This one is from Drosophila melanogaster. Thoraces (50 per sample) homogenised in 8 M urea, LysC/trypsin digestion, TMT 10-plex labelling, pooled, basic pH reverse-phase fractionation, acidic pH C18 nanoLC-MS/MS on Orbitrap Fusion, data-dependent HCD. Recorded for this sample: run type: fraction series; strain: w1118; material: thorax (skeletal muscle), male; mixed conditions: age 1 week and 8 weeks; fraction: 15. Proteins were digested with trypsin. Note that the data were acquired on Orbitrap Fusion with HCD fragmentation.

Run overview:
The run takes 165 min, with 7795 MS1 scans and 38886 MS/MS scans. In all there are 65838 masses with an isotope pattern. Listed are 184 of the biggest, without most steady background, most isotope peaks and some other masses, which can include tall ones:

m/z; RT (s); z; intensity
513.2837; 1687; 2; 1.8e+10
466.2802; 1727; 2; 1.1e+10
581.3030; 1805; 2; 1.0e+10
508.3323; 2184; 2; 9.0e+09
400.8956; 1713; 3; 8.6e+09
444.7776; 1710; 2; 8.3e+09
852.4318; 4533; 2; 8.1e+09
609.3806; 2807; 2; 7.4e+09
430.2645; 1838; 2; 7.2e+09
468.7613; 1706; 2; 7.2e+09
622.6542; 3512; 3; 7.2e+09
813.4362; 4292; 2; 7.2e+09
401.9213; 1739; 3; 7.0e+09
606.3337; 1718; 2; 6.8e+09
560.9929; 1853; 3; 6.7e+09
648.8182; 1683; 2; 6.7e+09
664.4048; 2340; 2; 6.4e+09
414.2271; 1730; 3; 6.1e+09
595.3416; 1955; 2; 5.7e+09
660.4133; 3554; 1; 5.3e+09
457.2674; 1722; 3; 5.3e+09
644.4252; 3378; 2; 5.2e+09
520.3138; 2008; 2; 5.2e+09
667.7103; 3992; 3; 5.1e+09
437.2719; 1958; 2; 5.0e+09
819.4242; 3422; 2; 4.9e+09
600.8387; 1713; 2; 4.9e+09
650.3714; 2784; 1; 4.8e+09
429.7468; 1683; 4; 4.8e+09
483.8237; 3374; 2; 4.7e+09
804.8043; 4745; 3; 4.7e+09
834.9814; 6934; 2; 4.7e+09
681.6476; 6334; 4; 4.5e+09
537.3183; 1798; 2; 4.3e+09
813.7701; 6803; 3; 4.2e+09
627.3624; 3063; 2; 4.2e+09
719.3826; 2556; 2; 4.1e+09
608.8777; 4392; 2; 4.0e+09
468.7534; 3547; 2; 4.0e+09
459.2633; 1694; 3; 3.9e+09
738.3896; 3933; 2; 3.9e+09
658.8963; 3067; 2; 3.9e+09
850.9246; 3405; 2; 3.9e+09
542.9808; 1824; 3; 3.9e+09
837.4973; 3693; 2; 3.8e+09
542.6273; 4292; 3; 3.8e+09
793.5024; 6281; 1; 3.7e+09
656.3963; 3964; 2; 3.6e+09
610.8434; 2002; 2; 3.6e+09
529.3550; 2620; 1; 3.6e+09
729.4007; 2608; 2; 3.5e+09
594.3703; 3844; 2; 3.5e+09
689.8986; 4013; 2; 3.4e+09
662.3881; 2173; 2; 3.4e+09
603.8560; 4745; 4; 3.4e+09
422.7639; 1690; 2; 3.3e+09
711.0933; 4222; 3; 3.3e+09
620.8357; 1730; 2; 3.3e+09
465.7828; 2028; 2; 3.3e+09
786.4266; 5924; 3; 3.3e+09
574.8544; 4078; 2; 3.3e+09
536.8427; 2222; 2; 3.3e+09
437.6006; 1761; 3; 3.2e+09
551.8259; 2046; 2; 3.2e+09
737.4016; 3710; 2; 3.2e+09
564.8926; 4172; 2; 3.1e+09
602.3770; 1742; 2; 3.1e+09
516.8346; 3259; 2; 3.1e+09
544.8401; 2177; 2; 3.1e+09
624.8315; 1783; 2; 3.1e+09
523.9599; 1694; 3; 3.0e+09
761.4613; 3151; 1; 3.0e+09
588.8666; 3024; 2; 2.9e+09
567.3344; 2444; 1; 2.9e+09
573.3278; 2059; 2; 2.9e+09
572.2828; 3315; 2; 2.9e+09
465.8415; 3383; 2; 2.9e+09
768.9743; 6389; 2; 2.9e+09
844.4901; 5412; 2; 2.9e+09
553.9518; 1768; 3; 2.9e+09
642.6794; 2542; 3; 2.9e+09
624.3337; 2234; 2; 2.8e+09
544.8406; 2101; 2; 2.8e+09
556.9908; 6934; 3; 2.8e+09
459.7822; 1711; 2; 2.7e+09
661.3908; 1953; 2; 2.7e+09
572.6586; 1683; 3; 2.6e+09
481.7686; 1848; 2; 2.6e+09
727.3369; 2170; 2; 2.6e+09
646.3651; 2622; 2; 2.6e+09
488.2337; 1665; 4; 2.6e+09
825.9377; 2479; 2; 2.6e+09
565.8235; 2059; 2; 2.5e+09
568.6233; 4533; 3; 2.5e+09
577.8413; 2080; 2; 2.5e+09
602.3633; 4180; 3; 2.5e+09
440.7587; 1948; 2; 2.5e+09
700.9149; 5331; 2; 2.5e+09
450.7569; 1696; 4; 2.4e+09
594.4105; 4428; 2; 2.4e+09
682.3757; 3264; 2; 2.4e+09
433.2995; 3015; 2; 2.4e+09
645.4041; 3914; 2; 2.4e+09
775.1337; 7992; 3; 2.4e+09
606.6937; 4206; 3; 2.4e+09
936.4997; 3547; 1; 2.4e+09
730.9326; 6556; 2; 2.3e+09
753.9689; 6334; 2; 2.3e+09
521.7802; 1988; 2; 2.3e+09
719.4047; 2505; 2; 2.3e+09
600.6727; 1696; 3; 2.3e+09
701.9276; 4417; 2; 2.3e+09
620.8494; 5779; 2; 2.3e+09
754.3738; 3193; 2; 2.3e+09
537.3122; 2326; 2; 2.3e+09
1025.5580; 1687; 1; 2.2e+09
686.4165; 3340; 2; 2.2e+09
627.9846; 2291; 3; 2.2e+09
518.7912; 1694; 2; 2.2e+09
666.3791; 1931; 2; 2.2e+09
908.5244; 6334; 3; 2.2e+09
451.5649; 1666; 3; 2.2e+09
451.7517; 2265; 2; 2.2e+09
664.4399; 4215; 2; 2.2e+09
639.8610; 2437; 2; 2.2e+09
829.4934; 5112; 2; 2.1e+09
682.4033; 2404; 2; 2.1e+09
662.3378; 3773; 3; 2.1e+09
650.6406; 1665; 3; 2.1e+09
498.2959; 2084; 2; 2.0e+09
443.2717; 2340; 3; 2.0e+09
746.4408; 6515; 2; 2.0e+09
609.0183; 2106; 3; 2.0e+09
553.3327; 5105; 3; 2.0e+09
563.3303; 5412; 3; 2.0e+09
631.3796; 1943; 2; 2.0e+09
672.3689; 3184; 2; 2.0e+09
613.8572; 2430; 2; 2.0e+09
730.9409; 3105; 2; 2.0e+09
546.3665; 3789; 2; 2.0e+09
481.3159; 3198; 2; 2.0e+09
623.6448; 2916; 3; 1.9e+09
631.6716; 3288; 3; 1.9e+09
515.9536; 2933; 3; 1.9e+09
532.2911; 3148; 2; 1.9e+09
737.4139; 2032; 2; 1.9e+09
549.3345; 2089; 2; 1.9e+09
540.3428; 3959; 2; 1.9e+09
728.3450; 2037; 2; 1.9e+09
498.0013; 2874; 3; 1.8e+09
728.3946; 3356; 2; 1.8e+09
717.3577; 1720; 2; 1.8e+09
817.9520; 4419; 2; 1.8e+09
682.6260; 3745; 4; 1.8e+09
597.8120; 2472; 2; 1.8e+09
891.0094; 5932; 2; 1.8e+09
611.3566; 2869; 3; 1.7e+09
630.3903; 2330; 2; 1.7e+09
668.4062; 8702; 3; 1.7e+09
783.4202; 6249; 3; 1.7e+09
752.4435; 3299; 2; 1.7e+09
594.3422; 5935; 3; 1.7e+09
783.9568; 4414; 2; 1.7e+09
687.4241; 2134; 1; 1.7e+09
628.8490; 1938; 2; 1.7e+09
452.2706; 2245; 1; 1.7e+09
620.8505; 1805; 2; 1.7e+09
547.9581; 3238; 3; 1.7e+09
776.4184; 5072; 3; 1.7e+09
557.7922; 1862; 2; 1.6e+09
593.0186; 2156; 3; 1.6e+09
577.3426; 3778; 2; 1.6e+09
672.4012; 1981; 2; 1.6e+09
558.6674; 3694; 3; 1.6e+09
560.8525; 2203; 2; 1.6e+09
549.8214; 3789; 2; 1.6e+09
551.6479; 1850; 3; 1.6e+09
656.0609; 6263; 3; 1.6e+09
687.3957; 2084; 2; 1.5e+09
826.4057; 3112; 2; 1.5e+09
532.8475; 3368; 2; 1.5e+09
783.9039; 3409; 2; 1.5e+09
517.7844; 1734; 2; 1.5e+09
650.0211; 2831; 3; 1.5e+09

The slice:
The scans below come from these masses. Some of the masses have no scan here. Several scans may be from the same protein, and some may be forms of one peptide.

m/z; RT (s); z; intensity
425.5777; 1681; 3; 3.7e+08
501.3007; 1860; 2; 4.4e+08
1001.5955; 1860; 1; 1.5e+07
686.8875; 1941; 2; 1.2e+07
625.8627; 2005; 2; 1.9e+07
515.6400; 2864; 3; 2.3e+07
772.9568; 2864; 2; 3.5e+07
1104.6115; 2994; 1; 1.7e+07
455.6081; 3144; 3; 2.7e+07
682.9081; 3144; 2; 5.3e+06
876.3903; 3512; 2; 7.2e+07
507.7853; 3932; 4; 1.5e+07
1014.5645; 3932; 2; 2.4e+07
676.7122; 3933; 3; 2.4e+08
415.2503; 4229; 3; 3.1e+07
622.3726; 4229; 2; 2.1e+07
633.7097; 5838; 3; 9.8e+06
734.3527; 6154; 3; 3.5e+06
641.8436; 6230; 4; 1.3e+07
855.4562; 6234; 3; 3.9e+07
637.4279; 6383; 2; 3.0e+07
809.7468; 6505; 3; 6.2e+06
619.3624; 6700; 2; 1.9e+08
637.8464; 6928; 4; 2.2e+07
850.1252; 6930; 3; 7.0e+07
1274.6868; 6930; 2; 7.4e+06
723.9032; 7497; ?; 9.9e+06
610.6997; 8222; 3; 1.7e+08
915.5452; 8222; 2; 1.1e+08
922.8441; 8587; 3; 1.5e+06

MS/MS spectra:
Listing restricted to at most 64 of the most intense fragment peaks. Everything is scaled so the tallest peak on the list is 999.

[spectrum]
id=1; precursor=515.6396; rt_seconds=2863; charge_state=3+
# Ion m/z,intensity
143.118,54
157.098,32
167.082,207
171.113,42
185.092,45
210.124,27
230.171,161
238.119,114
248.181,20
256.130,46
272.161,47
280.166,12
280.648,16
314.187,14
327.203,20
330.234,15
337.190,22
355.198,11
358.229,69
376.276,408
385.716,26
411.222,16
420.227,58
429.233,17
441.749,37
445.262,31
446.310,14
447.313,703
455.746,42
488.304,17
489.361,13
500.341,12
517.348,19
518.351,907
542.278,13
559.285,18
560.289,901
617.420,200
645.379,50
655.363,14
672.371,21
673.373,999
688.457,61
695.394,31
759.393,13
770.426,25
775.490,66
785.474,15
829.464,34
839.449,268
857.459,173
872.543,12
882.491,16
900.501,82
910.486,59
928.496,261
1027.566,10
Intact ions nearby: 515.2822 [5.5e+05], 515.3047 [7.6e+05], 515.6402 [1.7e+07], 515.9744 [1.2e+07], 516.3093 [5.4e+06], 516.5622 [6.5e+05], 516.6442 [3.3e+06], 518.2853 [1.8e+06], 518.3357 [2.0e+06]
Peptide call: [+229.1629]-QSDLPSAVAAK[+229.1629]
Assignment confidence: 0.99
From: Ryanodine receptor (RyR, Q24498)
Annotated peaks: int AV-CO (143.118); int PS-CO (157.098); int PS-H2O (167.082); int AV (171.113); int PS (185.092); whole tag (230.171); int PSA-H2O (238.119); int PSA (256.130); a1 (330.234); int PSAV (355.198); b1 (358.229); y1 (376.276); b2 (445.262); y2 (447.313); y3-H2O (500.341); y3 (518.351); b3-H2O (542.278); b3 (560.289); y4 (617.420); a4 (645.379); b4-H2O (655.363); b4 (673.373); y5 (688.457); b5 (770.426); y6 (775.490); a6 (829.464); b6-H2O (839.449); b6 (857.459); y7 (872.543); a7 (900.501); b7-H2O (910.486); b7 (928.496); b8 (1027.566)

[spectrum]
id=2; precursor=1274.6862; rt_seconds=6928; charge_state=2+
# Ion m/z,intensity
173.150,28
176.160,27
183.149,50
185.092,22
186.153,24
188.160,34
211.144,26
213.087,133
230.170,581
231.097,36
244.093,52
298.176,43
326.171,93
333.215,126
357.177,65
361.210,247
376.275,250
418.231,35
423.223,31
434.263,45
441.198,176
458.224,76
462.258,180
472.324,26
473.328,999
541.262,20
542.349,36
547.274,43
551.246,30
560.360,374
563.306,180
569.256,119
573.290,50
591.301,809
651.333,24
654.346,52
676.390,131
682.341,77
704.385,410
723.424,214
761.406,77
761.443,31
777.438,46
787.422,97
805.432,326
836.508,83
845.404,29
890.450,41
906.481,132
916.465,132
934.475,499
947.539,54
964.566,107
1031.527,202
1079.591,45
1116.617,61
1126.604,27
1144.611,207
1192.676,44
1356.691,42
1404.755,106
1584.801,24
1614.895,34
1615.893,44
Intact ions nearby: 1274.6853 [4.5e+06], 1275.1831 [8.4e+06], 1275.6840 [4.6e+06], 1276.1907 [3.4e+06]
Peptide call: [+229.1629]-MTEITEPIPDIDQLYSPK[+229.1629]
Assignment confidence: 0.99
From: a variant or close relative of Ryanodine receptor (RyR, Q24498)
Annotated peaks: int PI-CO (183.149); int SP (185.092); int PI (211.144); int PD (213.087); whole tag (230.170); int TE (231.097); int DQ (244.093); int IPD (326.171); a1 (333.215); int IDQ (357.177); b1 (361.210); y1 (376.275); int PIPD (423.223); a2 (434.263); int PDID (441.198); b2 (462.258); y2 (473.328); y3-H2O (542.349); y3 (560.360); a3 (563.306); int PDIDQ (569.256); b3-H2O (573.290); b3 (591.301); int PIPDID (651.333); a4 (676.390); int PDIDQL (682.341); b4 (704.385); y4 (723.424); a5 (777.438); b5-H2O (787.422); b5 (805.432); y5 (836.508); a6 (906.481); b6-H2O (916.465); b6 (934.475); y6-NH3 (947.539); y6 (964.566); b7 (1031.527); y7 (1079.591); a8 (1116.617); b8-H2O (1126.604); b8 (1144.611); y8 (1192.676); b10 (1356.691); y10 (1404.755); b12 (1584.801); y12 (1614.895); y12 M+1 (1615.893)

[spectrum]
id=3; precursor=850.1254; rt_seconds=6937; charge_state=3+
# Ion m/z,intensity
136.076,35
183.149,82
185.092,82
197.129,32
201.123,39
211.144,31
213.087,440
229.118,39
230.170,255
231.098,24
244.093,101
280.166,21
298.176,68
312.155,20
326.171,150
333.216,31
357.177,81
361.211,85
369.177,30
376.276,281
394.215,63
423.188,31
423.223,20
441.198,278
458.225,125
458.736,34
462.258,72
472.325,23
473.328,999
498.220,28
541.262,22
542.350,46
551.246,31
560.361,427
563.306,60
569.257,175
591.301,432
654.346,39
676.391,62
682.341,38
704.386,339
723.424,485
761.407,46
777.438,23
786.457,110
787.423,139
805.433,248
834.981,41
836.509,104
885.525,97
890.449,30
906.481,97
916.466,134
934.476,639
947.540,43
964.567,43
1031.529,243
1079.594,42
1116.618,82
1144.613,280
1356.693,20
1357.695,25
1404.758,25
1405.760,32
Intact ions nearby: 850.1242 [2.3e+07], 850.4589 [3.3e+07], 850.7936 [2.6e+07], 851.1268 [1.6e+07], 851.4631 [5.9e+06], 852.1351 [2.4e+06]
The same neutral mass as scan 2, in a different charge state and at about the same time. Recurring here: that scan's y1, y2, y3, y4, y5, y6, y7 and y10.
Peptide call: [+229.1629]-MTEITEPIPDIDQLYSPK[+229.1629]
Assignment confidence: 0.99
From: a variant or close relative of Ryanodine receptor (RyR, Q24498)
Annotated peaks: immonium Y (136.076); int PI-CO (183.149); int SP (185.092); int DI-CO (201.123); int PI (211.144); int PD (213.087); int DI (229.118); whole tag (230.170); int TE (231.098); int DQ (244.093); int IPD (326.171); a1 (333.216); int IDQ (357.177); b1 (361.211); y1 (376.276); int PIPD (423.223); int PDID (441.198); b2 (462.258); y2 (473.328); y3-H2O (542.350); y3 (560.361); a3 (563.306); int PDIDQ (569.257); b3 (591.301); a4 (676.391); int PDIDQL (682.341); b4 (704.386); y4 (723.424); a5 (777.438); b5-H2O (787.423); b5 (805.433); y5 (836.509); a6 (906.481); b6-H2O (916.466); b6 (934.476); y6-NH3 (947.540); y6 (964.567); b7 (1031.529); y7 (1079.594); a8 (1116.618); b8 (1144.613); b10 (1356.693); b10 M+1 (1357.695); y10 (1404.758); y10 M+1 (1405.760)

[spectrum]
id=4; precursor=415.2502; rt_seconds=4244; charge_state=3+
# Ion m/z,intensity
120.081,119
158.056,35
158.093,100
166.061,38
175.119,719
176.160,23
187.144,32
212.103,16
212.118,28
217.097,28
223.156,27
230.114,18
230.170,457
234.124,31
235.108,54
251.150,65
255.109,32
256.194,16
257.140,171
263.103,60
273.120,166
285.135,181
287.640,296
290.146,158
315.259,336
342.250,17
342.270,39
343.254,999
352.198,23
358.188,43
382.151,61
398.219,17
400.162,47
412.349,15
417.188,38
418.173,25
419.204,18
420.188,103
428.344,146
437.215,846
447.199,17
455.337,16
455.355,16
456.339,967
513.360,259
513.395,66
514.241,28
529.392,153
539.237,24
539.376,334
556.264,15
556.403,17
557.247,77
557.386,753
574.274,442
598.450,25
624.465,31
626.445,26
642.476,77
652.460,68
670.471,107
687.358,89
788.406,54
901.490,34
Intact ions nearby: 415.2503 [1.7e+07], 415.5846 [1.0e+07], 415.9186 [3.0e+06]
Peptide call: [+229.1629]-LLTLHFDR
Assignment confidence: 0.99
From: Ryanodine receptor (RyR, Q24498)
Annotated peaks: immonium F (120.081); y1-NH3 (158.093); y1 (175.119); int LH-CO (223.156); whole tag (230.170); int FD-CO (235.108); int LH (251.150); int HF-CO (257.140); int FD (263.103); y2-NH3 (273.120); int HF (285.135); y4^2 (287.640); y2 (290.146); a1 (315.259); b1 (343.254); int TLH (352.198); int LHF (398.219); int HFD (400.162); y3-H2O (419.204); y3-NH3 (420.188); a2 (428.344); y3 (437.215); b2 (456.339); a3 (529.392); b3-H2O (539.376); y4-H2O (556.264); y4-NH3 (557.247); b3 (557.386); y4 (574.274); a4 (642.476); b4-H2O (652.460); b4 (670.471); y5 (687.358); y6 (788.406); y7 (901.490)

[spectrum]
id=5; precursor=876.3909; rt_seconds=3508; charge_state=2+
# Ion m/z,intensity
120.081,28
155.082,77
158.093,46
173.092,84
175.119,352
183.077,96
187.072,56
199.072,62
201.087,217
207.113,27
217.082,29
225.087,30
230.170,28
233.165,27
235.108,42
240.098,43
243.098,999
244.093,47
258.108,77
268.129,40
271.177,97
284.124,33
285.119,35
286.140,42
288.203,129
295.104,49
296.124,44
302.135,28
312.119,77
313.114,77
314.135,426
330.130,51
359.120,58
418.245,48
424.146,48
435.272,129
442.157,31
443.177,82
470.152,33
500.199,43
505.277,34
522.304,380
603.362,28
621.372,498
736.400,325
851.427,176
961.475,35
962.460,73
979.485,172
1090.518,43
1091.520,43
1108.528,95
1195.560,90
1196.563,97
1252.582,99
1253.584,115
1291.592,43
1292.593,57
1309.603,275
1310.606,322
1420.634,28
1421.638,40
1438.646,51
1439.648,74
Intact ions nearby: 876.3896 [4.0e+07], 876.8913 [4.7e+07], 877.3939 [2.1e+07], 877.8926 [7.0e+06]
Peptide call: [+42.0106]-AEAEGGSEQDDVSFLR
Assignment confidence: 0.99
From: Ryanodine receptor (RyR, Q24498)
Annotated peaks: immonium F (120.081); y1-NH3 (158.093); int EA-CO (173.092); y1 (175.119); int EA-H2O (183.077); int EG (187.072); int SE-H2O (199.072); int EA (201.087); int SF-CO (207.113); int SE (217.082); b2-H2O (225.087); int SF (235.108); int EQ-H2O (240.098); b2 (243.098); int QD (244.093); int EQ (258.108); y2-NH3 (271.177); int DVS-H2O (284.124); a3 (286.140); y2 (288.203); b3-H2O (296.124); int DVS (302.135); int EAE-H2O (312.119); b3 (314.135); int EAE (330.130); int QDD (359.120); y3-NH3 (418.245); y3 (435.272); b4 (443.177); b5 (500.199); y4-NH3 (505.277); y4 (522.304); y5-H2O (603.362); y5 (621.372); y6 (736.400); y7 (851.427); y8-H2O (961.475); y8-NH3 (962.460); y8 (979.485); y9-H2O (1090.518); y9-H2O M+1 (1091.520); y9 (1108.528); y10 (1195.560); y10 M+1 (1196.563); y11 (1252.582); y11 M+1 (1253.584); y12-H2O (1291.592); y12-H2O M+1 (1292.593); y12 (1309.603); y12 M+1 (1310.606); y13-H2O (1420.634); y13-H2O M+1 (1421.638); y13 (1438.646); y13 M+1 (1439.648)

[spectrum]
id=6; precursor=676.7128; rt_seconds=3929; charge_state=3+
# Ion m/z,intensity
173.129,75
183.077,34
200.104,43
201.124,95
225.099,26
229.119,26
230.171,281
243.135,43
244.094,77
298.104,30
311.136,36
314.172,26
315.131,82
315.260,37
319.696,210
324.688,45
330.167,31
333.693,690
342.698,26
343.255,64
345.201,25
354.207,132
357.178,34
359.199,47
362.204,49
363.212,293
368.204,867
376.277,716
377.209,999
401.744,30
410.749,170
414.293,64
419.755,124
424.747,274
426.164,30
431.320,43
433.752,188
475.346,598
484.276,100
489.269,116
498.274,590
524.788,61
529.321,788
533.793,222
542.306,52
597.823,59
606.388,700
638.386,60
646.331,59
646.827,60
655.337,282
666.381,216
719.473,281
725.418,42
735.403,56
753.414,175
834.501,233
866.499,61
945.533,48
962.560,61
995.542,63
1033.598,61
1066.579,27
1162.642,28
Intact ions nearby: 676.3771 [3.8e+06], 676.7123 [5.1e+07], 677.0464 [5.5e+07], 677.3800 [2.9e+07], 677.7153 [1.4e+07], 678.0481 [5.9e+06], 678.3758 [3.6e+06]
Peptide call: [+229.1629]-IADHSLEAQDIMVK[+229.1629]
Assignment confidence: 0.99
From: Ryanodine receptor (RyR, Q24498)
Annotated peaks: int SL-CO (173.129); int AQ (200.104); int SL (201.124); int HS (225.099); int DI (229.119); whole tag (230.171); int LE (243.135); int QD (244.094); int LEA (314.172); int AQD (315.131); a1 (315.260); b4-H2O^2 (324.688); int SLE (330.167); b4^2 (333.693); b1 (343.255); int QDI (357.178); b5-H2O^2 (368.204); y1 (376.277); b5^2 (377.209); b2 (414.293); b6-H2O^2 (424.747); b6^2 (433.752); y2 (475.346); b7-H2O^2 (489.269); b7^2 (498.274); b8-H2O^2 (524.788); b3 (529.321); b8^2 (533.793); b9^2 (597.823); y3 (606.388); a4 (638.386); b10-H2O^2 (646.331); b10-NH3^2 (646.827); b10^2 (655.337); b4 (666.381); y4 (719.473); a5 (725.418); b5-H2O (735.403); b5 (753.414); y5 (834.501); b6 (866.499); y6-NH3 (945.533); y6 (962.560); b7 (995.542); y7 (1033.598); b8 (1066.579); y8 (1162.642)

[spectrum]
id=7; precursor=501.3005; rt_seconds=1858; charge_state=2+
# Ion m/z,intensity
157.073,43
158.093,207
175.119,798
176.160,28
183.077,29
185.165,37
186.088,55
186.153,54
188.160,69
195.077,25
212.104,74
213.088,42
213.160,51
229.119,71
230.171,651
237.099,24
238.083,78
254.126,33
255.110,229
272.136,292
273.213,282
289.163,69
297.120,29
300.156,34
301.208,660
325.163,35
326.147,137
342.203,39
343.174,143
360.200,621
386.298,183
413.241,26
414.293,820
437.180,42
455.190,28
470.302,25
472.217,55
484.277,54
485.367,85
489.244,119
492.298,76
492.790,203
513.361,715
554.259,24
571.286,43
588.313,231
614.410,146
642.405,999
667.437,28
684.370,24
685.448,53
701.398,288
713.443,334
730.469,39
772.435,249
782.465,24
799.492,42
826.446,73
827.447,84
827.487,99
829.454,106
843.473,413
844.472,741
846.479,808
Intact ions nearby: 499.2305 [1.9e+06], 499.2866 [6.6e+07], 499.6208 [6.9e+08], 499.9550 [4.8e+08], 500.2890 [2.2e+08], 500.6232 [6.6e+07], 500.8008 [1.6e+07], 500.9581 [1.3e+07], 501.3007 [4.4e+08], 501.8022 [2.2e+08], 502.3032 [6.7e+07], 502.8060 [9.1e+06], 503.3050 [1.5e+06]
Peptide call: [+229.1629]-AIVEANR
Assignment confidence: 0.99
From: Ryanodine receptor (RyR, Q24498)
Annotated peaks: y1-NH3 (158.093); y1 (175.119); int IV-CO (185.165); int AN (186.088); int IV (213.160); int VE (229.119); whole tag (230.171); y2-NH3 (272.136); a1 (273.213); y2 (289.163); int VEA (300.156); b1 (301.208); int IVE (342.203); y3-NH3 (343.174); y3 (360.200); a2 (386.298); int IVEA (413.241); b2 (414.293); y4-NH3 (472.217); a3 (485.367); y4 (489.244); p-H2O^2 (492.298); p-NH3^2 (492.790); b3 (513.361); y5-NH3 (571.286); y5 (588.313); a4 (614.410); b4 (642.405); y6-NH3 (684.370); a5 (685.448); y6 (701.398); b5 (713.443); a6 (799.492); b6 (827.487)

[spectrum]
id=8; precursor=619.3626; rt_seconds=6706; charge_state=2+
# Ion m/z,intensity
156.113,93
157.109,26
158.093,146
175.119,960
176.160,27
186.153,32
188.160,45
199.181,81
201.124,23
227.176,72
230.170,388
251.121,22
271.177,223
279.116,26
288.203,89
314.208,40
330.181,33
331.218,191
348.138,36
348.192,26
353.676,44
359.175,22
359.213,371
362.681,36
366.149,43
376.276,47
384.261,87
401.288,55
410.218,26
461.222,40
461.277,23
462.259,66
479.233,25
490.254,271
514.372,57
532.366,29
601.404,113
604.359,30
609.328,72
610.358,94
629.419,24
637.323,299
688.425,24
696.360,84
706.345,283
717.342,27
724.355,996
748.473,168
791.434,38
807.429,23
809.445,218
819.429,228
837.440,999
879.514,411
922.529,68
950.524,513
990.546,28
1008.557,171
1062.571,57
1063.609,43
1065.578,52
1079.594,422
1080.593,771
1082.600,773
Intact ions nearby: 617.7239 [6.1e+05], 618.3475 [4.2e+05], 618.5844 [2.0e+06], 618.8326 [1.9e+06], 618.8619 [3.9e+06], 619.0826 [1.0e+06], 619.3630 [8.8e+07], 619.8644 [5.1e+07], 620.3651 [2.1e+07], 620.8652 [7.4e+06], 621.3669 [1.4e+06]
Peptide call: [+229.1629]-EMFSLLLR
Assignment confidence: 0.99
From: Ryanodine receptor (RyR, Q24498)
Annotated peaks: y1-H2O (157.109); y1-NH3 (158.093); y1 (175.119); int LL-CO (199.181); int SL (201.124); int LL (227.176); whole tag (230.170); int MF-CO (251.121); y2-NH3 (271.177); int MF (279.116); y2 (288.203); int SLL (314.208); int FSL-H2O (330.181); a1 (331.218); int MFS-H2O (348.138); int FSL (348.192); b1 (359.213); int MFS (366.149); y3-NH3 (384.261); y3 (401.288); int FSLL (461.277); a2 (462.259); int MFSL (479.233); b2 (490.254); y4 (514.372); y5 (601.404); a3 (609.328); p-H2O^2 (610.358); b3 (637.323); a4 (696.360); b4-H2O (706.345); b4 (724.355); y6 (748.473); a5 (809.445); b5-H2O (819.429); b5 (837.440); y7 (879.514); a6 (922.529); b6 (950.524); b7 (1063.609)

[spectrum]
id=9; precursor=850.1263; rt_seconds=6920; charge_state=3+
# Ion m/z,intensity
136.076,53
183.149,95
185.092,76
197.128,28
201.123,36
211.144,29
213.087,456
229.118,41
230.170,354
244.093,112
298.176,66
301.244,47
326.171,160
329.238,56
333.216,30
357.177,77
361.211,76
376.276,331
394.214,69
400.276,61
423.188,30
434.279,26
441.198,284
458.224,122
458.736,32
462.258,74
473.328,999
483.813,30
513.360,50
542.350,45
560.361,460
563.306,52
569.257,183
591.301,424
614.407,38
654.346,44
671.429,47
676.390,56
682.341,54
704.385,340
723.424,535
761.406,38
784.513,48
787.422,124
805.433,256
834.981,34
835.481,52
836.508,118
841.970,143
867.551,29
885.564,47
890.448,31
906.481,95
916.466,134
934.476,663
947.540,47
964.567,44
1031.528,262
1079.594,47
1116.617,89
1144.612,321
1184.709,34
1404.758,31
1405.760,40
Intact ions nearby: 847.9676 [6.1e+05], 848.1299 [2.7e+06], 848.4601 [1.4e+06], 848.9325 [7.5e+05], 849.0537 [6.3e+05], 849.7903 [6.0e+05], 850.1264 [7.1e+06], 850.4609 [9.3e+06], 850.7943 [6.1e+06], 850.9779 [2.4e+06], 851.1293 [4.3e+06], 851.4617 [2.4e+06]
Same neutral mass as scan 2, in a different charge state and at about the same time. The peaks in common include that scan's y1, y2, y3, y4, y5, y6, y7 and y10.
Peptide call: [+229.1629]-MTEITEPIPDIDQLYSPK[+229.1629]
Assignment confidence: 0.99
From: a variant or close relative of Ryanodine receptor (RyR, Q24498)
Annotated peaks: immonium Y (136.076); int PI-CO (183.149); int SP (185.092); int DI-CO (201.123); int PI (211.144); int PD (213.087); int DI (229.118); whole tag (230.170); int DQ (244.093); int IPD (326.171); a1 (333.216); int IDQ (357.177); b1 (361.211); y1 (376.276); int PDID (441.198); b2 (462.258); y2 (473.328); y3-H2O (542.350); y3 (560.361); a3 (563.306); int PDIDQ (569.257); b3 (591.301); a4 (676.390); int PDIDQL (682.341); b4 (704.385); y4 (723.424); b5-H2O (787.422); b5 (805.433); y5 (836.508); a6 (906.481); b6-H2O (916.466); b6 (934.476); y6-NH3 (947.540); y6 (964.567); b7 (1031.528); y7 (1079.594); a8 (1116.617); b8 (1144.612); y10 (1404.758); y10 M+1 (1405.760)

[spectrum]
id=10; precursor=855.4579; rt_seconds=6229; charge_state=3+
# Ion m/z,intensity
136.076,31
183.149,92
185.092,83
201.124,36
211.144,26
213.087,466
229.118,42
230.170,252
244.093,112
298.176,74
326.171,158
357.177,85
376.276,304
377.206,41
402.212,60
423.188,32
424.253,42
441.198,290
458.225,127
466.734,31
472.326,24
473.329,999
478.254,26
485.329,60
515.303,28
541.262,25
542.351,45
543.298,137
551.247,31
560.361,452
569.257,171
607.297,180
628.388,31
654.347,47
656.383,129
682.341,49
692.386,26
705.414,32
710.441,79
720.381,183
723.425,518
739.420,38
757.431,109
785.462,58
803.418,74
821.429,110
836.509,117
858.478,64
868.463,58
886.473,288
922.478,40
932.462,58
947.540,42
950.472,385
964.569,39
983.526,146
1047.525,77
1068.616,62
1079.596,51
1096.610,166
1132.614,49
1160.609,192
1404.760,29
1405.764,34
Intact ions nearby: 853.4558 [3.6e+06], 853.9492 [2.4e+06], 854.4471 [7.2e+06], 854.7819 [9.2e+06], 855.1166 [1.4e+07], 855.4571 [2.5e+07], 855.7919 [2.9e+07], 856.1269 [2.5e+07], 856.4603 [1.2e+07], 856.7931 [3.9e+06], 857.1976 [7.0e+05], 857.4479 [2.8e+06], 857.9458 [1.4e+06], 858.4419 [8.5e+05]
Compared with scan 2, the neutral mass is about 15.99 Da heavier. Recurring here: scan 2's y1, y2, y3, y4, y5, y6, y7 and y10. Moved by the same mass: scan 2's b1 to 377.206, b2 to 478.254, b3 to 607.297, b4 to 720.381, b5 to 821.429.
Peptide call: [+229.1629]-M[+15.9949]TEITEPIPDIDQLYSPK[+229.1629]
Assignment confidence: 0.99
From: a variant or close relative of Ryanodine receptor (RyR, Q24498)
Annotated peaks: immonium Y (136.076); int PI-CO (183.149); int SP (185.092); int DI-CO (201.124); int PI (211.144); int PD (213.087); int DI (229.118); whole tag (230.170); int DQ (244.093); int IPD (326.171); int IDQ (357.177); y1 (376.276); b1 (377.206); int PDID (441.198); y2 (473.329); b2 (478.254); y3-H2O (542.351); b3-CH4SO (543.298); y3 (560.361); int PDIDQ (569.257); b3 (607.297); b4-CH4SO (656.383); int PDIDQL (682.341); a4 (692.386); y4-H2O (705.414); b4 (720.381); y4 (723.425); b5-CH4SO (757.431); b5-H2O (803.418); b5 (821.429); y5 (836.509); b6-CH4SO (886.473); a6 (922.478); b6-H2O (932.462); y6-NH3 (947.540); b6 (950.472); y6 (964.569); b7-CH4SO (983.526); b7 (1047.525); y7 (1079.596); b8-CH4SO (1096.610); a8 (1132.614); b8 (1160.609); y10 (1404.760); y10 M+1 (1405.764)

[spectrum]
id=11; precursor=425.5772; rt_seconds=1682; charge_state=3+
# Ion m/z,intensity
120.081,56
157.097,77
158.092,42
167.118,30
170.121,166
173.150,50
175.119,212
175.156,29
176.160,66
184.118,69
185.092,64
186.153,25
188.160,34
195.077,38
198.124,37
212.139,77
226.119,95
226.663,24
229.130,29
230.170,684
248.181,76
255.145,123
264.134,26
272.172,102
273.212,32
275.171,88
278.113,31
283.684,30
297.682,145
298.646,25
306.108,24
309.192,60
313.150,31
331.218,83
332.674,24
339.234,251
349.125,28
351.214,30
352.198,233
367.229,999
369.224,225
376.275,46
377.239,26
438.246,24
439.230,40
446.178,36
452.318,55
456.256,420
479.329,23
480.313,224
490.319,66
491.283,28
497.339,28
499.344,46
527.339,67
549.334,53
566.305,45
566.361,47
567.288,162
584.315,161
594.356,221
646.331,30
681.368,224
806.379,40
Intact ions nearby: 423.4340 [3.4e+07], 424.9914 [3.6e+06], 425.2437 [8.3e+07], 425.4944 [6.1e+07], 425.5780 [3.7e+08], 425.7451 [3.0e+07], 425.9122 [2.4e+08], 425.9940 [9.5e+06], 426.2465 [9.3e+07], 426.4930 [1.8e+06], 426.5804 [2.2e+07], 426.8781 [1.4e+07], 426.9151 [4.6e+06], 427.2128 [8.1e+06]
Peptide call: [+229.1629]-HINPQSPPR
Assignment confidence: 0.99
From: Ryanodine receptor (RyR, Q24498)
Annotated peaks: int SP-CO (157.097); y1-NH3 (158.092); y1 (175.119); b1^2 (184.118); int SP (185.092); int PQ-CO (198.124); int PQ (226.119); whole tag (230.170); y2-NH3 (255.145); y2 (272.172); b3^2 (297.682); int PQS (313.150); y6-NH3^2 (332.674); a1 (339.234); y3-H2O (351.214); y3-NH3 (352.198); b1 (367.229); y3 (369.224); y4-H2O (438.246); y4-NH3 (439.230); a2 (452.318); y4 (456.256); b2 (480.313); y5-H2O (566.305); a3 (566.361); y5-NH3 (567.288); y5 (584.315); b3 (594.356); y6 (681.368)

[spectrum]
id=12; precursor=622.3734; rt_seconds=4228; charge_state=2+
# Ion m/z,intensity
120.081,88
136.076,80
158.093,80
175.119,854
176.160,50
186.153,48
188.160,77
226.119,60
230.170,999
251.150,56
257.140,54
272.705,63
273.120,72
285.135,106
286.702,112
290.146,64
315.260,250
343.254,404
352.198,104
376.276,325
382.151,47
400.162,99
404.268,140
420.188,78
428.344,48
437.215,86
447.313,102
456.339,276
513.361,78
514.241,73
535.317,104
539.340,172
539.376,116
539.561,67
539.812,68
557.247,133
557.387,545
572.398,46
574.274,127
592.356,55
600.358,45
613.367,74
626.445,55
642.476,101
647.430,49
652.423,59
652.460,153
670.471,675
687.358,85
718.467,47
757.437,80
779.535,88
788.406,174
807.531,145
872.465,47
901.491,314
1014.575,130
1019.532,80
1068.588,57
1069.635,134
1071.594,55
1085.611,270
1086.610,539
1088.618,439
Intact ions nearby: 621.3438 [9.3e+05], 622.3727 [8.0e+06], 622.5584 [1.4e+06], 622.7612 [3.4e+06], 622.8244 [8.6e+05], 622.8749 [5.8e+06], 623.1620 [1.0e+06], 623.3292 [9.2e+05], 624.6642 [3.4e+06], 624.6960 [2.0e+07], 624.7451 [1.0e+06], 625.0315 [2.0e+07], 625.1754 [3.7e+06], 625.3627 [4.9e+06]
The same neutral mass as scan 4, at another charge and at about the same time. Shared peaks include that scan's b4, y1, y2, y3, y4, y5, y6 and y7.
Peptide call: [+229.1629]-LLTLHFDR
Assignment confidence: 0.99
From: Ryanodine receptor (RyR, Q24498)
Annotated peaks: immonium F (120.081); y1-NH3 (158.093); y1 (175.119); whole tag (230.170); int LH (251.150); int HF-CO (257.140); y2-NH3 (273.120); int HF (285.135); y2 (290.146); a1 (315.260); b1 (343.254); int TLH (352.198); int HFD (400.162); b5^2 (404.268); y3-NH3 (420.188); a2 (428.344); y3 (437.215); b2 (456.339); b7^2 (535.317); b3-H2O (539.376); y4-NH3 (557.247); b3 (557.387); y4 (574.274); p-H2O^2 (613.367); a4 (642.476); b4-H2O (652.460); b4 (670.471); y5 (687.358); a5 (779.535); y6 (788.406); b5 (807.531); y7 (901.491); b7 (1069.635)

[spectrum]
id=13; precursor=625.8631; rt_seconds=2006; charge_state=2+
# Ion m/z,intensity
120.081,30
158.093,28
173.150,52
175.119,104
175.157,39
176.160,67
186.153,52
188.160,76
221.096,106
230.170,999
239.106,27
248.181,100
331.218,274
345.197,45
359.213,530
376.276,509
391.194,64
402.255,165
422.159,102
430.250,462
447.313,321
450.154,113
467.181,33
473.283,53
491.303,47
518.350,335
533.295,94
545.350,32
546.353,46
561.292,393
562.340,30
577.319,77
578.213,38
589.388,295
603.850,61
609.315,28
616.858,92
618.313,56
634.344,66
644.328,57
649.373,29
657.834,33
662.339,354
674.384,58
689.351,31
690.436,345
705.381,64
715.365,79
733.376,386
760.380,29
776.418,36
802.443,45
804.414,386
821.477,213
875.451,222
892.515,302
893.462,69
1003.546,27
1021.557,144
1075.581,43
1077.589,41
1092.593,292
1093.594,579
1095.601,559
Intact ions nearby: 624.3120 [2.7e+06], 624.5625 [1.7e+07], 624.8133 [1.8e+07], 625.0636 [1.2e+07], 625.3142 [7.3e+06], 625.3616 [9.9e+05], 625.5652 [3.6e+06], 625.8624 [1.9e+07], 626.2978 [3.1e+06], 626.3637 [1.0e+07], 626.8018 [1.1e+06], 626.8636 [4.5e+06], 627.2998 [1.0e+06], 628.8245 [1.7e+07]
Peptide call: [+229.1629]-EAMTAAAK[+229.1629]
Assignment confidence: 0.99
From: LD44824p (vlc, Q7K1T1)
Annotated peaks: whole tag (230.170); a1 (331.218); b1 (359.213); y1 (376.276); a2 (402.255); b2 (430.250); y2 (447.313); y3 (518.350); a3 (533.295); b3 (561.292); y4 (589.388); p-H2O^2 (616.858); a4 (634.344); b4-H2O (644.328); b4 (662.339); y5 (690.436); a5 (705.381); b5-H2O (715.365); b5 (733.376); a6 (776.418); b6 (804.414); y6 (821.477); b7 (875.451); y7 (892.515)

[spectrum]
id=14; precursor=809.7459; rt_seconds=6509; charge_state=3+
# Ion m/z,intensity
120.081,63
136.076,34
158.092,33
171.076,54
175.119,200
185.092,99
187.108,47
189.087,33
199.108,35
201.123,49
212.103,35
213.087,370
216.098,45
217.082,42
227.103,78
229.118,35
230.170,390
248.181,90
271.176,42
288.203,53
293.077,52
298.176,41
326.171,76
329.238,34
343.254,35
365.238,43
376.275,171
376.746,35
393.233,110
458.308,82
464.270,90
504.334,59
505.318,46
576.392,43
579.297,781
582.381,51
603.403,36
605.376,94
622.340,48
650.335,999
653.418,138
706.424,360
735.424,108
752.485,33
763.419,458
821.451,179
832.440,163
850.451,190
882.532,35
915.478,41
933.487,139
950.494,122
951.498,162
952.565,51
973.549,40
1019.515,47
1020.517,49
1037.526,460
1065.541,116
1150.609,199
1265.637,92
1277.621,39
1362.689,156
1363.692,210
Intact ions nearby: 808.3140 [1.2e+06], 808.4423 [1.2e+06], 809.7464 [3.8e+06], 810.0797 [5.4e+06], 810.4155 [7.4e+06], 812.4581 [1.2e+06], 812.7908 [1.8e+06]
Peptide call: [+229.1629]-YADALSTNPDISEDTFGLLR
Assignment confidence: 0.99
From: LD44824p (vlc, Q7K1T1)
Annotated peaks: immonium F (120.081); immonium Y (136.076); y1-NH3 (158.092); int ST-H2O (171.076); y1 (175.119); int PD-CO (185.092); int ST (189.087); int LS (201.123); int NP (212.103); int PD (213.087); int TN (216.098); int SE (217.082); int DI (229.118); whole tag (230.170); y2-NH3 (271.176); y2 (288.203); int PDI (326.171); a1 (365.238); b1 (393.233); y4 (458.308); b2 (464.270); b3 (579.297); y5 (605.376); a4 (622.340); b4 (650.335); y6 (706.424); a5 (735.424); b5 (763.419); y7 (821.451); b6-H2O (832.440); b6 (850.451); b7-H2O (933.487); y8 (950.494); b7 (951.498); y9-H2O (1019.515); y9-H2O M+1 (1020.517); y9 (1037.526); b8 (1065.541); y10 (1150.609); y11 (1265.637); b10 (1277.621); y12 (1362.689); y12 M+1 (1363.692)

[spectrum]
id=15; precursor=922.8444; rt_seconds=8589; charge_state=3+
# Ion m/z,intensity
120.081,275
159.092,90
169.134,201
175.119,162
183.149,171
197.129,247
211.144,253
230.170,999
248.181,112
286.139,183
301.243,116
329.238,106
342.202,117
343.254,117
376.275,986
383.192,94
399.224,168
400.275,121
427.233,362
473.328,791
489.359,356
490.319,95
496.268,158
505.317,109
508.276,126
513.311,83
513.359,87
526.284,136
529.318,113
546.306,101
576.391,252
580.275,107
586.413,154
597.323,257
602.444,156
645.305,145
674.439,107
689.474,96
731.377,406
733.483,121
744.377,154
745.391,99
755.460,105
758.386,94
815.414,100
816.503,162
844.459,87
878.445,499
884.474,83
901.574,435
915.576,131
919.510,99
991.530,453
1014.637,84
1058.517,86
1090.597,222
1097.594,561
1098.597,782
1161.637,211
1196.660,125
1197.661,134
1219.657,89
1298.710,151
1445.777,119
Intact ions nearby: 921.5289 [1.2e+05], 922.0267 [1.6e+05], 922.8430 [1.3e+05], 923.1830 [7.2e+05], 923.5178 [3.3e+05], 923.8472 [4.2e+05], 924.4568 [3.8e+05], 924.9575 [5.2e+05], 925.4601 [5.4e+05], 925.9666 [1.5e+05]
Peptide call: [+229.1629]-EAVSDFLVALTSQM[+15.9949]QPAMLLK[+229.1629]
Assignment confidence: 0.99
From: Ryanodine receptor (RyR, Q24498)
Annotated peaks: immonium F (120.081); whole tag (230.170); y1 (376.275); y2 (489.359); b3 (529.318); y3 (602.444); b5 (731.377); y4 (733.483); b6 (878.445); y6 (901.574); b7 (991.530); b8 (1090.597); b9 (1161.637)

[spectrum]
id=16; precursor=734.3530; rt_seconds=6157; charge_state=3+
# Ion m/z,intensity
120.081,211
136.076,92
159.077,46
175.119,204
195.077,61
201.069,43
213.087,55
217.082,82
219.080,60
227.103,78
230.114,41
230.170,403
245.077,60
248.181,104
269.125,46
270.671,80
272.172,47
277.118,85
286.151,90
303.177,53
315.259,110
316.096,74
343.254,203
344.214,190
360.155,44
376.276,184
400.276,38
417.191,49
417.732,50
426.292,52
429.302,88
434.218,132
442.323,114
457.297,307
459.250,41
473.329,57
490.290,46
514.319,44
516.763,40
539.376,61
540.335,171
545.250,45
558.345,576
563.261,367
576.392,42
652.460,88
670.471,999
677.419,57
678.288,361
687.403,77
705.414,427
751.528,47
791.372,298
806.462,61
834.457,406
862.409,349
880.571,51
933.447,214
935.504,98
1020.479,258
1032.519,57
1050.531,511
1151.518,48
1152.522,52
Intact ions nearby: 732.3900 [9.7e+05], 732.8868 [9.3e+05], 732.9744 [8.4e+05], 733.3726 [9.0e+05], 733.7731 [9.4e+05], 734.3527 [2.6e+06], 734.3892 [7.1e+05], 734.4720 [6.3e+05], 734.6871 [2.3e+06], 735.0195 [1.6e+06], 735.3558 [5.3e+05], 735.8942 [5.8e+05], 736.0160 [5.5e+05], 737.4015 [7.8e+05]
Peptide call: [+229.1629]-NITFETDMSAALDEMQR
Assignment confidence: 0.99
From: Ryanodine receptor (RyR, Q24498)
Annotated peaks: immonium F (120.081); int SA (159.077); y1 (175.119); int MS-H2O (201.069); int TD (217.082); int MS (219.080); int SAA (230.114); whole tag (230.170); int DE (245.077); int FE (277.118); y2-NH3 (286.151); y2 (303.177); b1 (344.214); y3-NH3 (417.191); a2 (429.302); y3 (434.218); b2 (457.297); b3-H2O (540.335); y4-H2O (545.250); b3 (558.345); y4 (563.261); a4 (677.419); y5 (678.288); b4-H2O (687.403); b4 (705.414); y6 (791.372); a5 (806.462); b5 (834.457); y7 (862.409); y8 (933.447); b6 (935.504); y9 (1020.479); b7-H2O (1032.519); b7 (1050.531); y10 (1151.518); y10 M+1 (1152.522)

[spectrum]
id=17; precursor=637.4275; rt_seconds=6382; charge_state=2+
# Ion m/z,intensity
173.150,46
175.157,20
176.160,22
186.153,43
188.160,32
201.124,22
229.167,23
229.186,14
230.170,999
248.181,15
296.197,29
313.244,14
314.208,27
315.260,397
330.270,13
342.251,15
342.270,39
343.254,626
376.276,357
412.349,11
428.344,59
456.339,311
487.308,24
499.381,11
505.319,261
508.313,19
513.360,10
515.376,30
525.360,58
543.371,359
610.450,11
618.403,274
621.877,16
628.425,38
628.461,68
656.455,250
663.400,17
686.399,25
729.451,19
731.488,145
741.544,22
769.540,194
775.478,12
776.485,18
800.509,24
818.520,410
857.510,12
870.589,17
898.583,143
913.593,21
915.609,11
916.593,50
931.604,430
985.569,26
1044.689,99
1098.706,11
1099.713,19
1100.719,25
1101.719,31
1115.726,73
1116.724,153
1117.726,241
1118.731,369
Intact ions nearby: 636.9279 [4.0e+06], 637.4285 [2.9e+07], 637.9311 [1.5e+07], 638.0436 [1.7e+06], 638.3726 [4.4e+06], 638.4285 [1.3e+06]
Peptide call: [+229.1629]-IISLLEK[+229.1629]
Assignment confidence: 0.50
Competing matches: [+229.1629]-LLSLIEK[+229.1629] (0.20); [+229.1629]-LISLIEK[+229.1629] (0.20); [+229.1629]-ILSLLEK[+229.1629] (0.05)
From: Ryanodine receptor (RyR, Q24498) (or a close relative)
Annotated peaks (top candidate): int IS (201.124); whole tag (230.170); int ISL-H2O (296.197); int ISL (314.208); a1 (315.260); b1 (343.254); y1 (376.276); a2 (428.344); b2 (456.339); y2-H2O (487.308); y2 (505.319); a3 (515.376); b3-H2O (525.360); b3 (543.371); y3 (618.403); p-H2O^2 (628.425); a4 (628.461); b4 (656.455); y4 (731.488); a5 (741.544); b5 (769.540); y5-H2O (800.509); y5 (818.520); a6 (870.589); b6 (898.583); y6-H2O (913.593); y6 (931.604)

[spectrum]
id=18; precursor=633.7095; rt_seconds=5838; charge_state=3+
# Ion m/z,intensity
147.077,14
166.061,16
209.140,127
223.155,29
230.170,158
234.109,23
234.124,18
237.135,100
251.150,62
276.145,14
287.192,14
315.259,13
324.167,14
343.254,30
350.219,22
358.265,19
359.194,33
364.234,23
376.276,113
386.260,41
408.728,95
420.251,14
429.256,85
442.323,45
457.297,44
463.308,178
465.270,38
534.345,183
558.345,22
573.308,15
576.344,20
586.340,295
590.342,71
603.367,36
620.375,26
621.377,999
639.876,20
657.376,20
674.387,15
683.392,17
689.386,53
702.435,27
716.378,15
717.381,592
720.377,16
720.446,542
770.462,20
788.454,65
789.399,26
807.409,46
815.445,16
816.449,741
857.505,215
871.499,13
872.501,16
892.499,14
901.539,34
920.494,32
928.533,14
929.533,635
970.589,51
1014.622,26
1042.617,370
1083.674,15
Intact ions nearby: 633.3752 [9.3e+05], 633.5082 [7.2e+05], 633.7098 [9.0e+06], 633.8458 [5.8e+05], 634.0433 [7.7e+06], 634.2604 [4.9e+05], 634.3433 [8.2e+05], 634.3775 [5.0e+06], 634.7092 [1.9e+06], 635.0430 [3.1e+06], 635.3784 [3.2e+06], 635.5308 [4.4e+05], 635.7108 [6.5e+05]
Peptide call: [+229.1629]-GVAEMVLLHVSASK[+229.1629]
Assignment confidence: 0.99
From: a variant or close relative of Ryanodine receptor (RyR, Q24498)
Annotated peaks: int HV-CO (209.140); y2-H2O^2 (223.155); whole tag (230.170); int HV (237.135); int LH (251.150); b1 (287.192); int HVS (324.167); int LHV (350.219); a2 (358.265); int LLH (364.234); y1 (376.276); b2 (386.260); y6-H2O^2 (420.251); y6^2 (429.256); b3 (457.297); y2 (463.308); y3 (534.345); a4 (558.345); b4 (586.340); b9^2 (590.342); y4-H2O (603.367); y4 (621.377); b10^2 (639.876); b11-H2O^2 (674.387); b11^2 (683.392); a5 (689.386); y5-H2O (702.435); b5 (717.381); y5 (720.446); a6 (788.454); b6 (816.449); y6 (857.505); a7 (901.539); b7 (929.533); y7 (970.589); a8 (1014.622); b8 (1042.617); y8 (1083.674)

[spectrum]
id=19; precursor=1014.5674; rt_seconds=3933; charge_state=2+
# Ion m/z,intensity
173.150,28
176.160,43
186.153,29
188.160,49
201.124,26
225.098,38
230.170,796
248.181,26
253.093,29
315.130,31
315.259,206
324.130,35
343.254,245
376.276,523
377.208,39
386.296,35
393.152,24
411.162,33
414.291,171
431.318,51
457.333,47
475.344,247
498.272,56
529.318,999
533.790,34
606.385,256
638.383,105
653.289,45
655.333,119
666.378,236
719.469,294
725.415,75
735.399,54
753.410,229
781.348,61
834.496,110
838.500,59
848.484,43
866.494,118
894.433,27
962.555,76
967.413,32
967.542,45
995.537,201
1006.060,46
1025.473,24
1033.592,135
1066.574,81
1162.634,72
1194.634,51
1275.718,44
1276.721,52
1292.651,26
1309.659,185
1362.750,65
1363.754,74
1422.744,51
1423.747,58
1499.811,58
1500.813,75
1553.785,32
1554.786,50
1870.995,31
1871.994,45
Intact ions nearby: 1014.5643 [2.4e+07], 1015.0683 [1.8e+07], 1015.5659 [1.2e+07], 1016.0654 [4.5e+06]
Same neutral mass as scan 6, in a different charge state and at about the same time. The peaks in common include scan 6's y1, y2, y3, y4, y5, y6, y7 and y8.
Peptide call: [+229.1629]-IADHSLEAQDIMVK[+229.1629]
Assignment confidence: 0.99
From: Ryanodine receptor (RyR, Q24498)
Annotated peaks: int SL (201.124); int HS (225.098); whole tag (230.170); int DH (253.093); int AQD (315.130); a1 (315.259); int ADH (324.130); b1 (343.254); y1 (376.276); a2 (386.296); int ADHS (411.162); b2 (414.291); y2-H2O (457.333); y2 (475.344); b7^2 (498.272); b3 (529.318); b8^2 (533.790); y3 (606.385); a4 (638.383); b10^2 (655.333); b4 (666.378); y4 (719.469); a5 (725.415); b5-H2O (735.399); b5 (753.410); y5 (834.496); a6 (838.500); b6-H2O (848.484); b6 (866.494); y6 (962.555); a7 (967.542); b7 (995.537); p-NH3^2 (1006.060); y7 (1033.592); b8 (1066.574); y8 (1162.634); b9 (1194.634); y9 (1275.718); y9 M+1 (1276.721); b10 (1309.659); y10 (1362.750); y10 M+1 (1363.754); b11 (1422.744); b11 M+1 (1423.747); y11 (1499.811); y11 M+1 (1500.813); b12 (1553.785); b12 M+1 (1554.786)

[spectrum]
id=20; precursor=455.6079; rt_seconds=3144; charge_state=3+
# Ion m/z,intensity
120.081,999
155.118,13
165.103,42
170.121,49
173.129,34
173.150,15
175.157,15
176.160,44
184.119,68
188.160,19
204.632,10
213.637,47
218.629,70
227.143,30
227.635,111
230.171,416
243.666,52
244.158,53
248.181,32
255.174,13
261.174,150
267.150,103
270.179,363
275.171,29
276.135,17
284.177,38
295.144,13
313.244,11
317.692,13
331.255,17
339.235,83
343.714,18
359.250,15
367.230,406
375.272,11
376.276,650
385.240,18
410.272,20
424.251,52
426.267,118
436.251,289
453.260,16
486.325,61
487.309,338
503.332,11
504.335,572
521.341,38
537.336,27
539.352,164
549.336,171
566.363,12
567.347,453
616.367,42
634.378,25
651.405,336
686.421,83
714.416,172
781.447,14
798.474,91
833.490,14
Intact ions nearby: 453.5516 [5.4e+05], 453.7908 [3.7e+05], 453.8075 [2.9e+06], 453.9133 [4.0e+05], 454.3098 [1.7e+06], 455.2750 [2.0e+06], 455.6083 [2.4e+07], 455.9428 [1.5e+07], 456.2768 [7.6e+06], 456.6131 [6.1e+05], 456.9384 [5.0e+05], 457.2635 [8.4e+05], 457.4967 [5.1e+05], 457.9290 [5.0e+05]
Peptide call: [+229.1629]-HSIFFQK[+229.1629]
Assignment confidence: 0.99
From: Ryanodine receptor (RyR, Q24498)
Annotated peaks: immonium F (120.081); b1^2 (184.119); b2-H2O^2 (218.629); b2^2 (227.635); whole tag (230.171); y2-NH3^2 (244.158); int FF-CO (267.150); b3-H2O^2 (275.171); int FQ (276.135); b3^2 (284.177); int FF (295.144); y3-NH3^2 (317.692); a1 (339.235); y1-NH3 (359.250); b1 (367.230); y1 (376.276); a2 (426.267); b2-H2O (436.251); y2-H2O (486.325); y2-NH3 (487.309); y2 (504.335); a3 (539.352); b3-H2O (549.336); b3 (567.347); y3-NH3 (634.378); y3 (651.405); a4 (686.421); b4 (714.416); y4-NH3 (781.447); y4 (798.474)

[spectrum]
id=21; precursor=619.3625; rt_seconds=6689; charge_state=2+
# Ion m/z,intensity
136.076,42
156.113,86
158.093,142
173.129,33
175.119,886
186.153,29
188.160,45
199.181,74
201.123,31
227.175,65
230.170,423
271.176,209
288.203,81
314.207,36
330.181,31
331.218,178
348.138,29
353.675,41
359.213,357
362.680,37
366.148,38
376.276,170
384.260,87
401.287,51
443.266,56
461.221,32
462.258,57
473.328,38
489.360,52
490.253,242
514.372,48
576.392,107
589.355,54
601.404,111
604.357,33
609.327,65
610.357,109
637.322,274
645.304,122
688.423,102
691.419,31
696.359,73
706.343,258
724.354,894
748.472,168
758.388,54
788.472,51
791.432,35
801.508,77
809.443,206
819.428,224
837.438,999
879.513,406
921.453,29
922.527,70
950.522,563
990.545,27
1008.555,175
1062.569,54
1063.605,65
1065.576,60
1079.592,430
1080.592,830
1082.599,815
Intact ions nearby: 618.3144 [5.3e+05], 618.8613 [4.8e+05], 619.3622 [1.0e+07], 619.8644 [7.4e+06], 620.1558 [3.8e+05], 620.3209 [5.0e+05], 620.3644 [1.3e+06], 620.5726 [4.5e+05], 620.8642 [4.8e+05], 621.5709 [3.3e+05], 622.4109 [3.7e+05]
The same precursor as scan 8 and at about the same time. The peaks in common include that scan's b7, y1, y2, y3, y4, y5, y6 and y7.
Peptide call: [+229.1629]-EMFSLLLR
Assignment confidence: 0.99
From: Ryanodine receptor (RyR, Q24498)
Annotated peaks: y1-NH3 (158.093); int SL-CO (173.129); y1 (175.119); int LL-CO (199.181); int SL (201.123); int LL (227.175); whole tag (230.170); y2-NH3 (271.176); y2 (288.203); int SLL (314.207); a1 (331.218); int MFS-H2O (348.138); b1 (359.213); int MFS (366.148); y3-NH3 (384.260); y3 (401.287); a2 (462.258); b2 (490.253); y4 (514.372); y5 (601.404); a3 (609.327); p-H2O^2 (610.357); b3 (637.322); a4 (696.359); b4-H2O (706.343); b4 (724.354); y6 (748.472); a5 (809.443); b5-H2O (819.428); b5 (837.438); y7 (879.513); a6 (922.527); b6 (950.522); b7 (1063.605)

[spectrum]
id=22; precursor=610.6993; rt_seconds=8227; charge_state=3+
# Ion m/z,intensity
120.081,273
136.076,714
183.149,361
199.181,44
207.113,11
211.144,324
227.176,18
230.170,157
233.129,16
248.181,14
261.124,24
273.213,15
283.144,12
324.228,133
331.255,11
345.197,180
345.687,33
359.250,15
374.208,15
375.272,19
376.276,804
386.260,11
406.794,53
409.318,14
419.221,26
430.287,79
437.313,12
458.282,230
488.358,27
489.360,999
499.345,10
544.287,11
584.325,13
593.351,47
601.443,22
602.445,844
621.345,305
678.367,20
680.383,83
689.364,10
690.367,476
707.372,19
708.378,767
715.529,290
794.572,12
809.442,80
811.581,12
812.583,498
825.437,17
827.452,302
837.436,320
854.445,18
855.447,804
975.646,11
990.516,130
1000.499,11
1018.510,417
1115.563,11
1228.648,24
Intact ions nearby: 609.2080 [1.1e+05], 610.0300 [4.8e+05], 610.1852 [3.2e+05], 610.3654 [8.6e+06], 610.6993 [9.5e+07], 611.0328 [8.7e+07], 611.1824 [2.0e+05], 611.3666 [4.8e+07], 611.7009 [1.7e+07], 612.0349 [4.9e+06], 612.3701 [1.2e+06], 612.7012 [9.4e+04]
Peptide call: [+229.1629]-DIYSFYPLLIK[+229.1629]
Assignment confidence: 0.99
From: Ryanodine receptor (RyR, Q24498)
Annotated peaks: immonium F (120.081); immonium Y (136.076); int PL-CO (183.149); int LL-CO (199.181); int PL (211.144); int LL (227.176); whole tag (230.170); int YP-CO (233.129); int YP (261.124); int PLL (324.228); b1 (345.197); y1-NH3 (359.250); int YPL (374.208); y1 (376.276); y5^2 (406.794); a2 (430.287); int PLLI (437.313); b2 (458.282); y2 (489.360); a3 (593.351); y3 (602.445); b3 (621.345); a4 (680.383); b4-H2O (690.367); b4 (708.378); y4 (715.529); y5 (812.583); a5 (827.452); b5-H2O (837.436); b5 (855.447); y6 (975.646); a6 (990.516); b6-H2O (1000.499); b6 (1018.510); b7 (1115.563); b8 (1228.648)

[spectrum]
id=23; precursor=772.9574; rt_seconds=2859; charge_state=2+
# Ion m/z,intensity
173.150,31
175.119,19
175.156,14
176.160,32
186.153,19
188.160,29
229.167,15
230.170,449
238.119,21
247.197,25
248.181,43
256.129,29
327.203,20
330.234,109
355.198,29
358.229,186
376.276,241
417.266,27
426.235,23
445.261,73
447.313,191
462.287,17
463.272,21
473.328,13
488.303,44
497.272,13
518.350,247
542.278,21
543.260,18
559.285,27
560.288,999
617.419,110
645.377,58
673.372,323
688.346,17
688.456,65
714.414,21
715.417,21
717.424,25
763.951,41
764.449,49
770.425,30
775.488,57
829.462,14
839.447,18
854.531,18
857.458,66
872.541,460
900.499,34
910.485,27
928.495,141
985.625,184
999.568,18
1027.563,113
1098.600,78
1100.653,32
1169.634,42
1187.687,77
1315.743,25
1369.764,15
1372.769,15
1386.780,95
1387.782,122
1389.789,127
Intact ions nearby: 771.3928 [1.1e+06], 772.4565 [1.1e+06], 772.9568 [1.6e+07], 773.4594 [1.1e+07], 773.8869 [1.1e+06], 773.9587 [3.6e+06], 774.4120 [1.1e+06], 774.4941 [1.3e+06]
Same neutral mass as scan 1, at another charge and at about the same time. Recurring here: scan 1's b8, y1, y2, y3, y4, y5, y6 and y7.
Peptide call: [+229.1629]-QSDLPSAVAAK[+229.1629]
Assignment confidence: 0.99
From: Ryanodine receptor (RyR, Q24498)
Annotated peaks: whole tag (230.170); int PSA-H2O (238.119); int PSA (256.129); a1 (330.234); int PSAV (355.198); b1 (358.229); y1 (376.276); a2 (417.266); int PSAVA (426.235); b2 (445.261); y2 (447.313); int PSAVAA (497.272); y3 (518.350); b3-H2O (542.278); b3-NH3 (543.260); b3 (560.288); y4 (617.419); a4 (645.377); b4 (673.372); y5 (688.456); p-H2O^2 (763.951); p-NH3^2 (764.449); b5 (770.425); y6 (775.488); a6 (829.462); b6-H2O (839.447); y7-H2O (854.531); b6 (857.458); y7 (872.541); a7 (900.499); b7-H2O (910.485); b7 (928.495); y8 (985.625); a8 (999.568); b8 (1027.563); b9 (1098.600); y9 (1100.653); b10 (1169.634); y10 (1187.687)

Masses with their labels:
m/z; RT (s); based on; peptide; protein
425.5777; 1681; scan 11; [+229.1629]-HINPQSPPR; RyR
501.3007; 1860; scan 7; [+229.1629]-AIVEANR; RyR
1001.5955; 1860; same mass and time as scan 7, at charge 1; [+229.1629]-AIVEANR; RyR
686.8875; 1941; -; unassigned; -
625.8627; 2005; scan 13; [+229.1629]-EAMTAAAK[+229.1629]; vlc
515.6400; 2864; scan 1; [+229.1629]-QSDLPSAVAAK[+229.1629]; RyR
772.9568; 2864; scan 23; [+229.1629]-QSDLPSAVAAK[+229.1629]; RyR
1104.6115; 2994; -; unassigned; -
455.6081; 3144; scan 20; [+229.1629]-HSIFFQK[+229.1629]; RyR
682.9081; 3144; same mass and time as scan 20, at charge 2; [+229.1629]-HSIFFQK[+229.1629]; RyR
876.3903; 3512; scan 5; [+42.0106]-AEAEGGSEQDDVSFLR; RyR
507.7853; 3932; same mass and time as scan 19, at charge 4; [+229.1629]-IADHSLEAQDIMVK[+229.1629]; RyR
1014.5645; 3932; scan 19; [+229.1629]-IADHSLEAQDIMVK[+229.1629]; RyR
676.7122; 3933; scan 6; [+229.1629]-IADHSLEAQDIMVK[+229.1629]; RyR
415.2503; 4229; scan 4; [+229.1629]-LLTLHFDR; RyR
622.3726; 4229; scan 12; [+229.1629]-LLTLHFDR; RyR
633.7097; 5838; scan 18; [+229.1629]-GVAEMVLLHVSASK[+229.1629]; a variant or close relative of RyR
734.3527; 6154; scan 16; [+229.1629]-NITFETDMSAALDEMQR; RyR
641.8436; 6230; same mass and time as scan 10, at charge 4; [+229.1629]-M[+15.9949]TEITEPIPDIDQLYSPK[+229.1629]; a variant or close relative of RyR
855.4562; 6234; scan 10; [+229.1629]-M[+15.9949]TEITEPIPDIDQLYSPK[+229.1629]; a variant or close relative of RyR
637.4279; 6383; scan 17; [+229.1629]-IISLLEK[+229.1629] (I or L uncertain); RyR (or a close relative)
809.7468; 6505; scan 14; [+229.1629]-YADALSTNPDISEDTFGLLR; vlc
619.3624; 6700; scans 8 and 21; [+229.1629]-EMFSLLLR; RyR
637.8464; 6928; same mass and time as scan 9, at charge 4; [+229.1629]-MTEITEPIPDIDQLYSPK[+229.1629]; a variant or close relative of RyR
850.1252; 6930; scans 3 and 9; [+229.1629]-MTEITEPIPDIDQLYSPK[+229.1629]; a variant or close relative of RyR
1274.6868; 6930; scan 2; [+229.1629]-MTEITEPIPDIDQLYSPK[+229.1629]; a variant or close relative of RyR
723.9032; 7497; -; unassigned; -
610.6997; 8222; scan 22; [+229.1629]-DIYSFYPLLIK[+229.1629]; RyR
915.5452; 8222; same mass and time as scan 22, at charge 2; [+229.1629]-DIYSFYPLLIK[+229.1629]; RyR
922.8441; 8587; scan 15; [+229.1629]-EAVSDFLVALTSQM[+15.9949]QPAMLLK[+229.1629]; RyR

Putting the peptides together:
- Scans 1, 2, 3, 4, 5, 6, 7, 8, 9, 10, 11, 12, 15, 16, 17, 18, 19, 20, 21, 22 and 23: 14 peptides of Ryanodine receptor (RyR, Q24498) or of its close relatives.
- Scans 13 and 14: 2 peptides of LD44824p (vlc, Q7K1T1). These scans cover residues 407-426 and 569-576 of its 605 residues.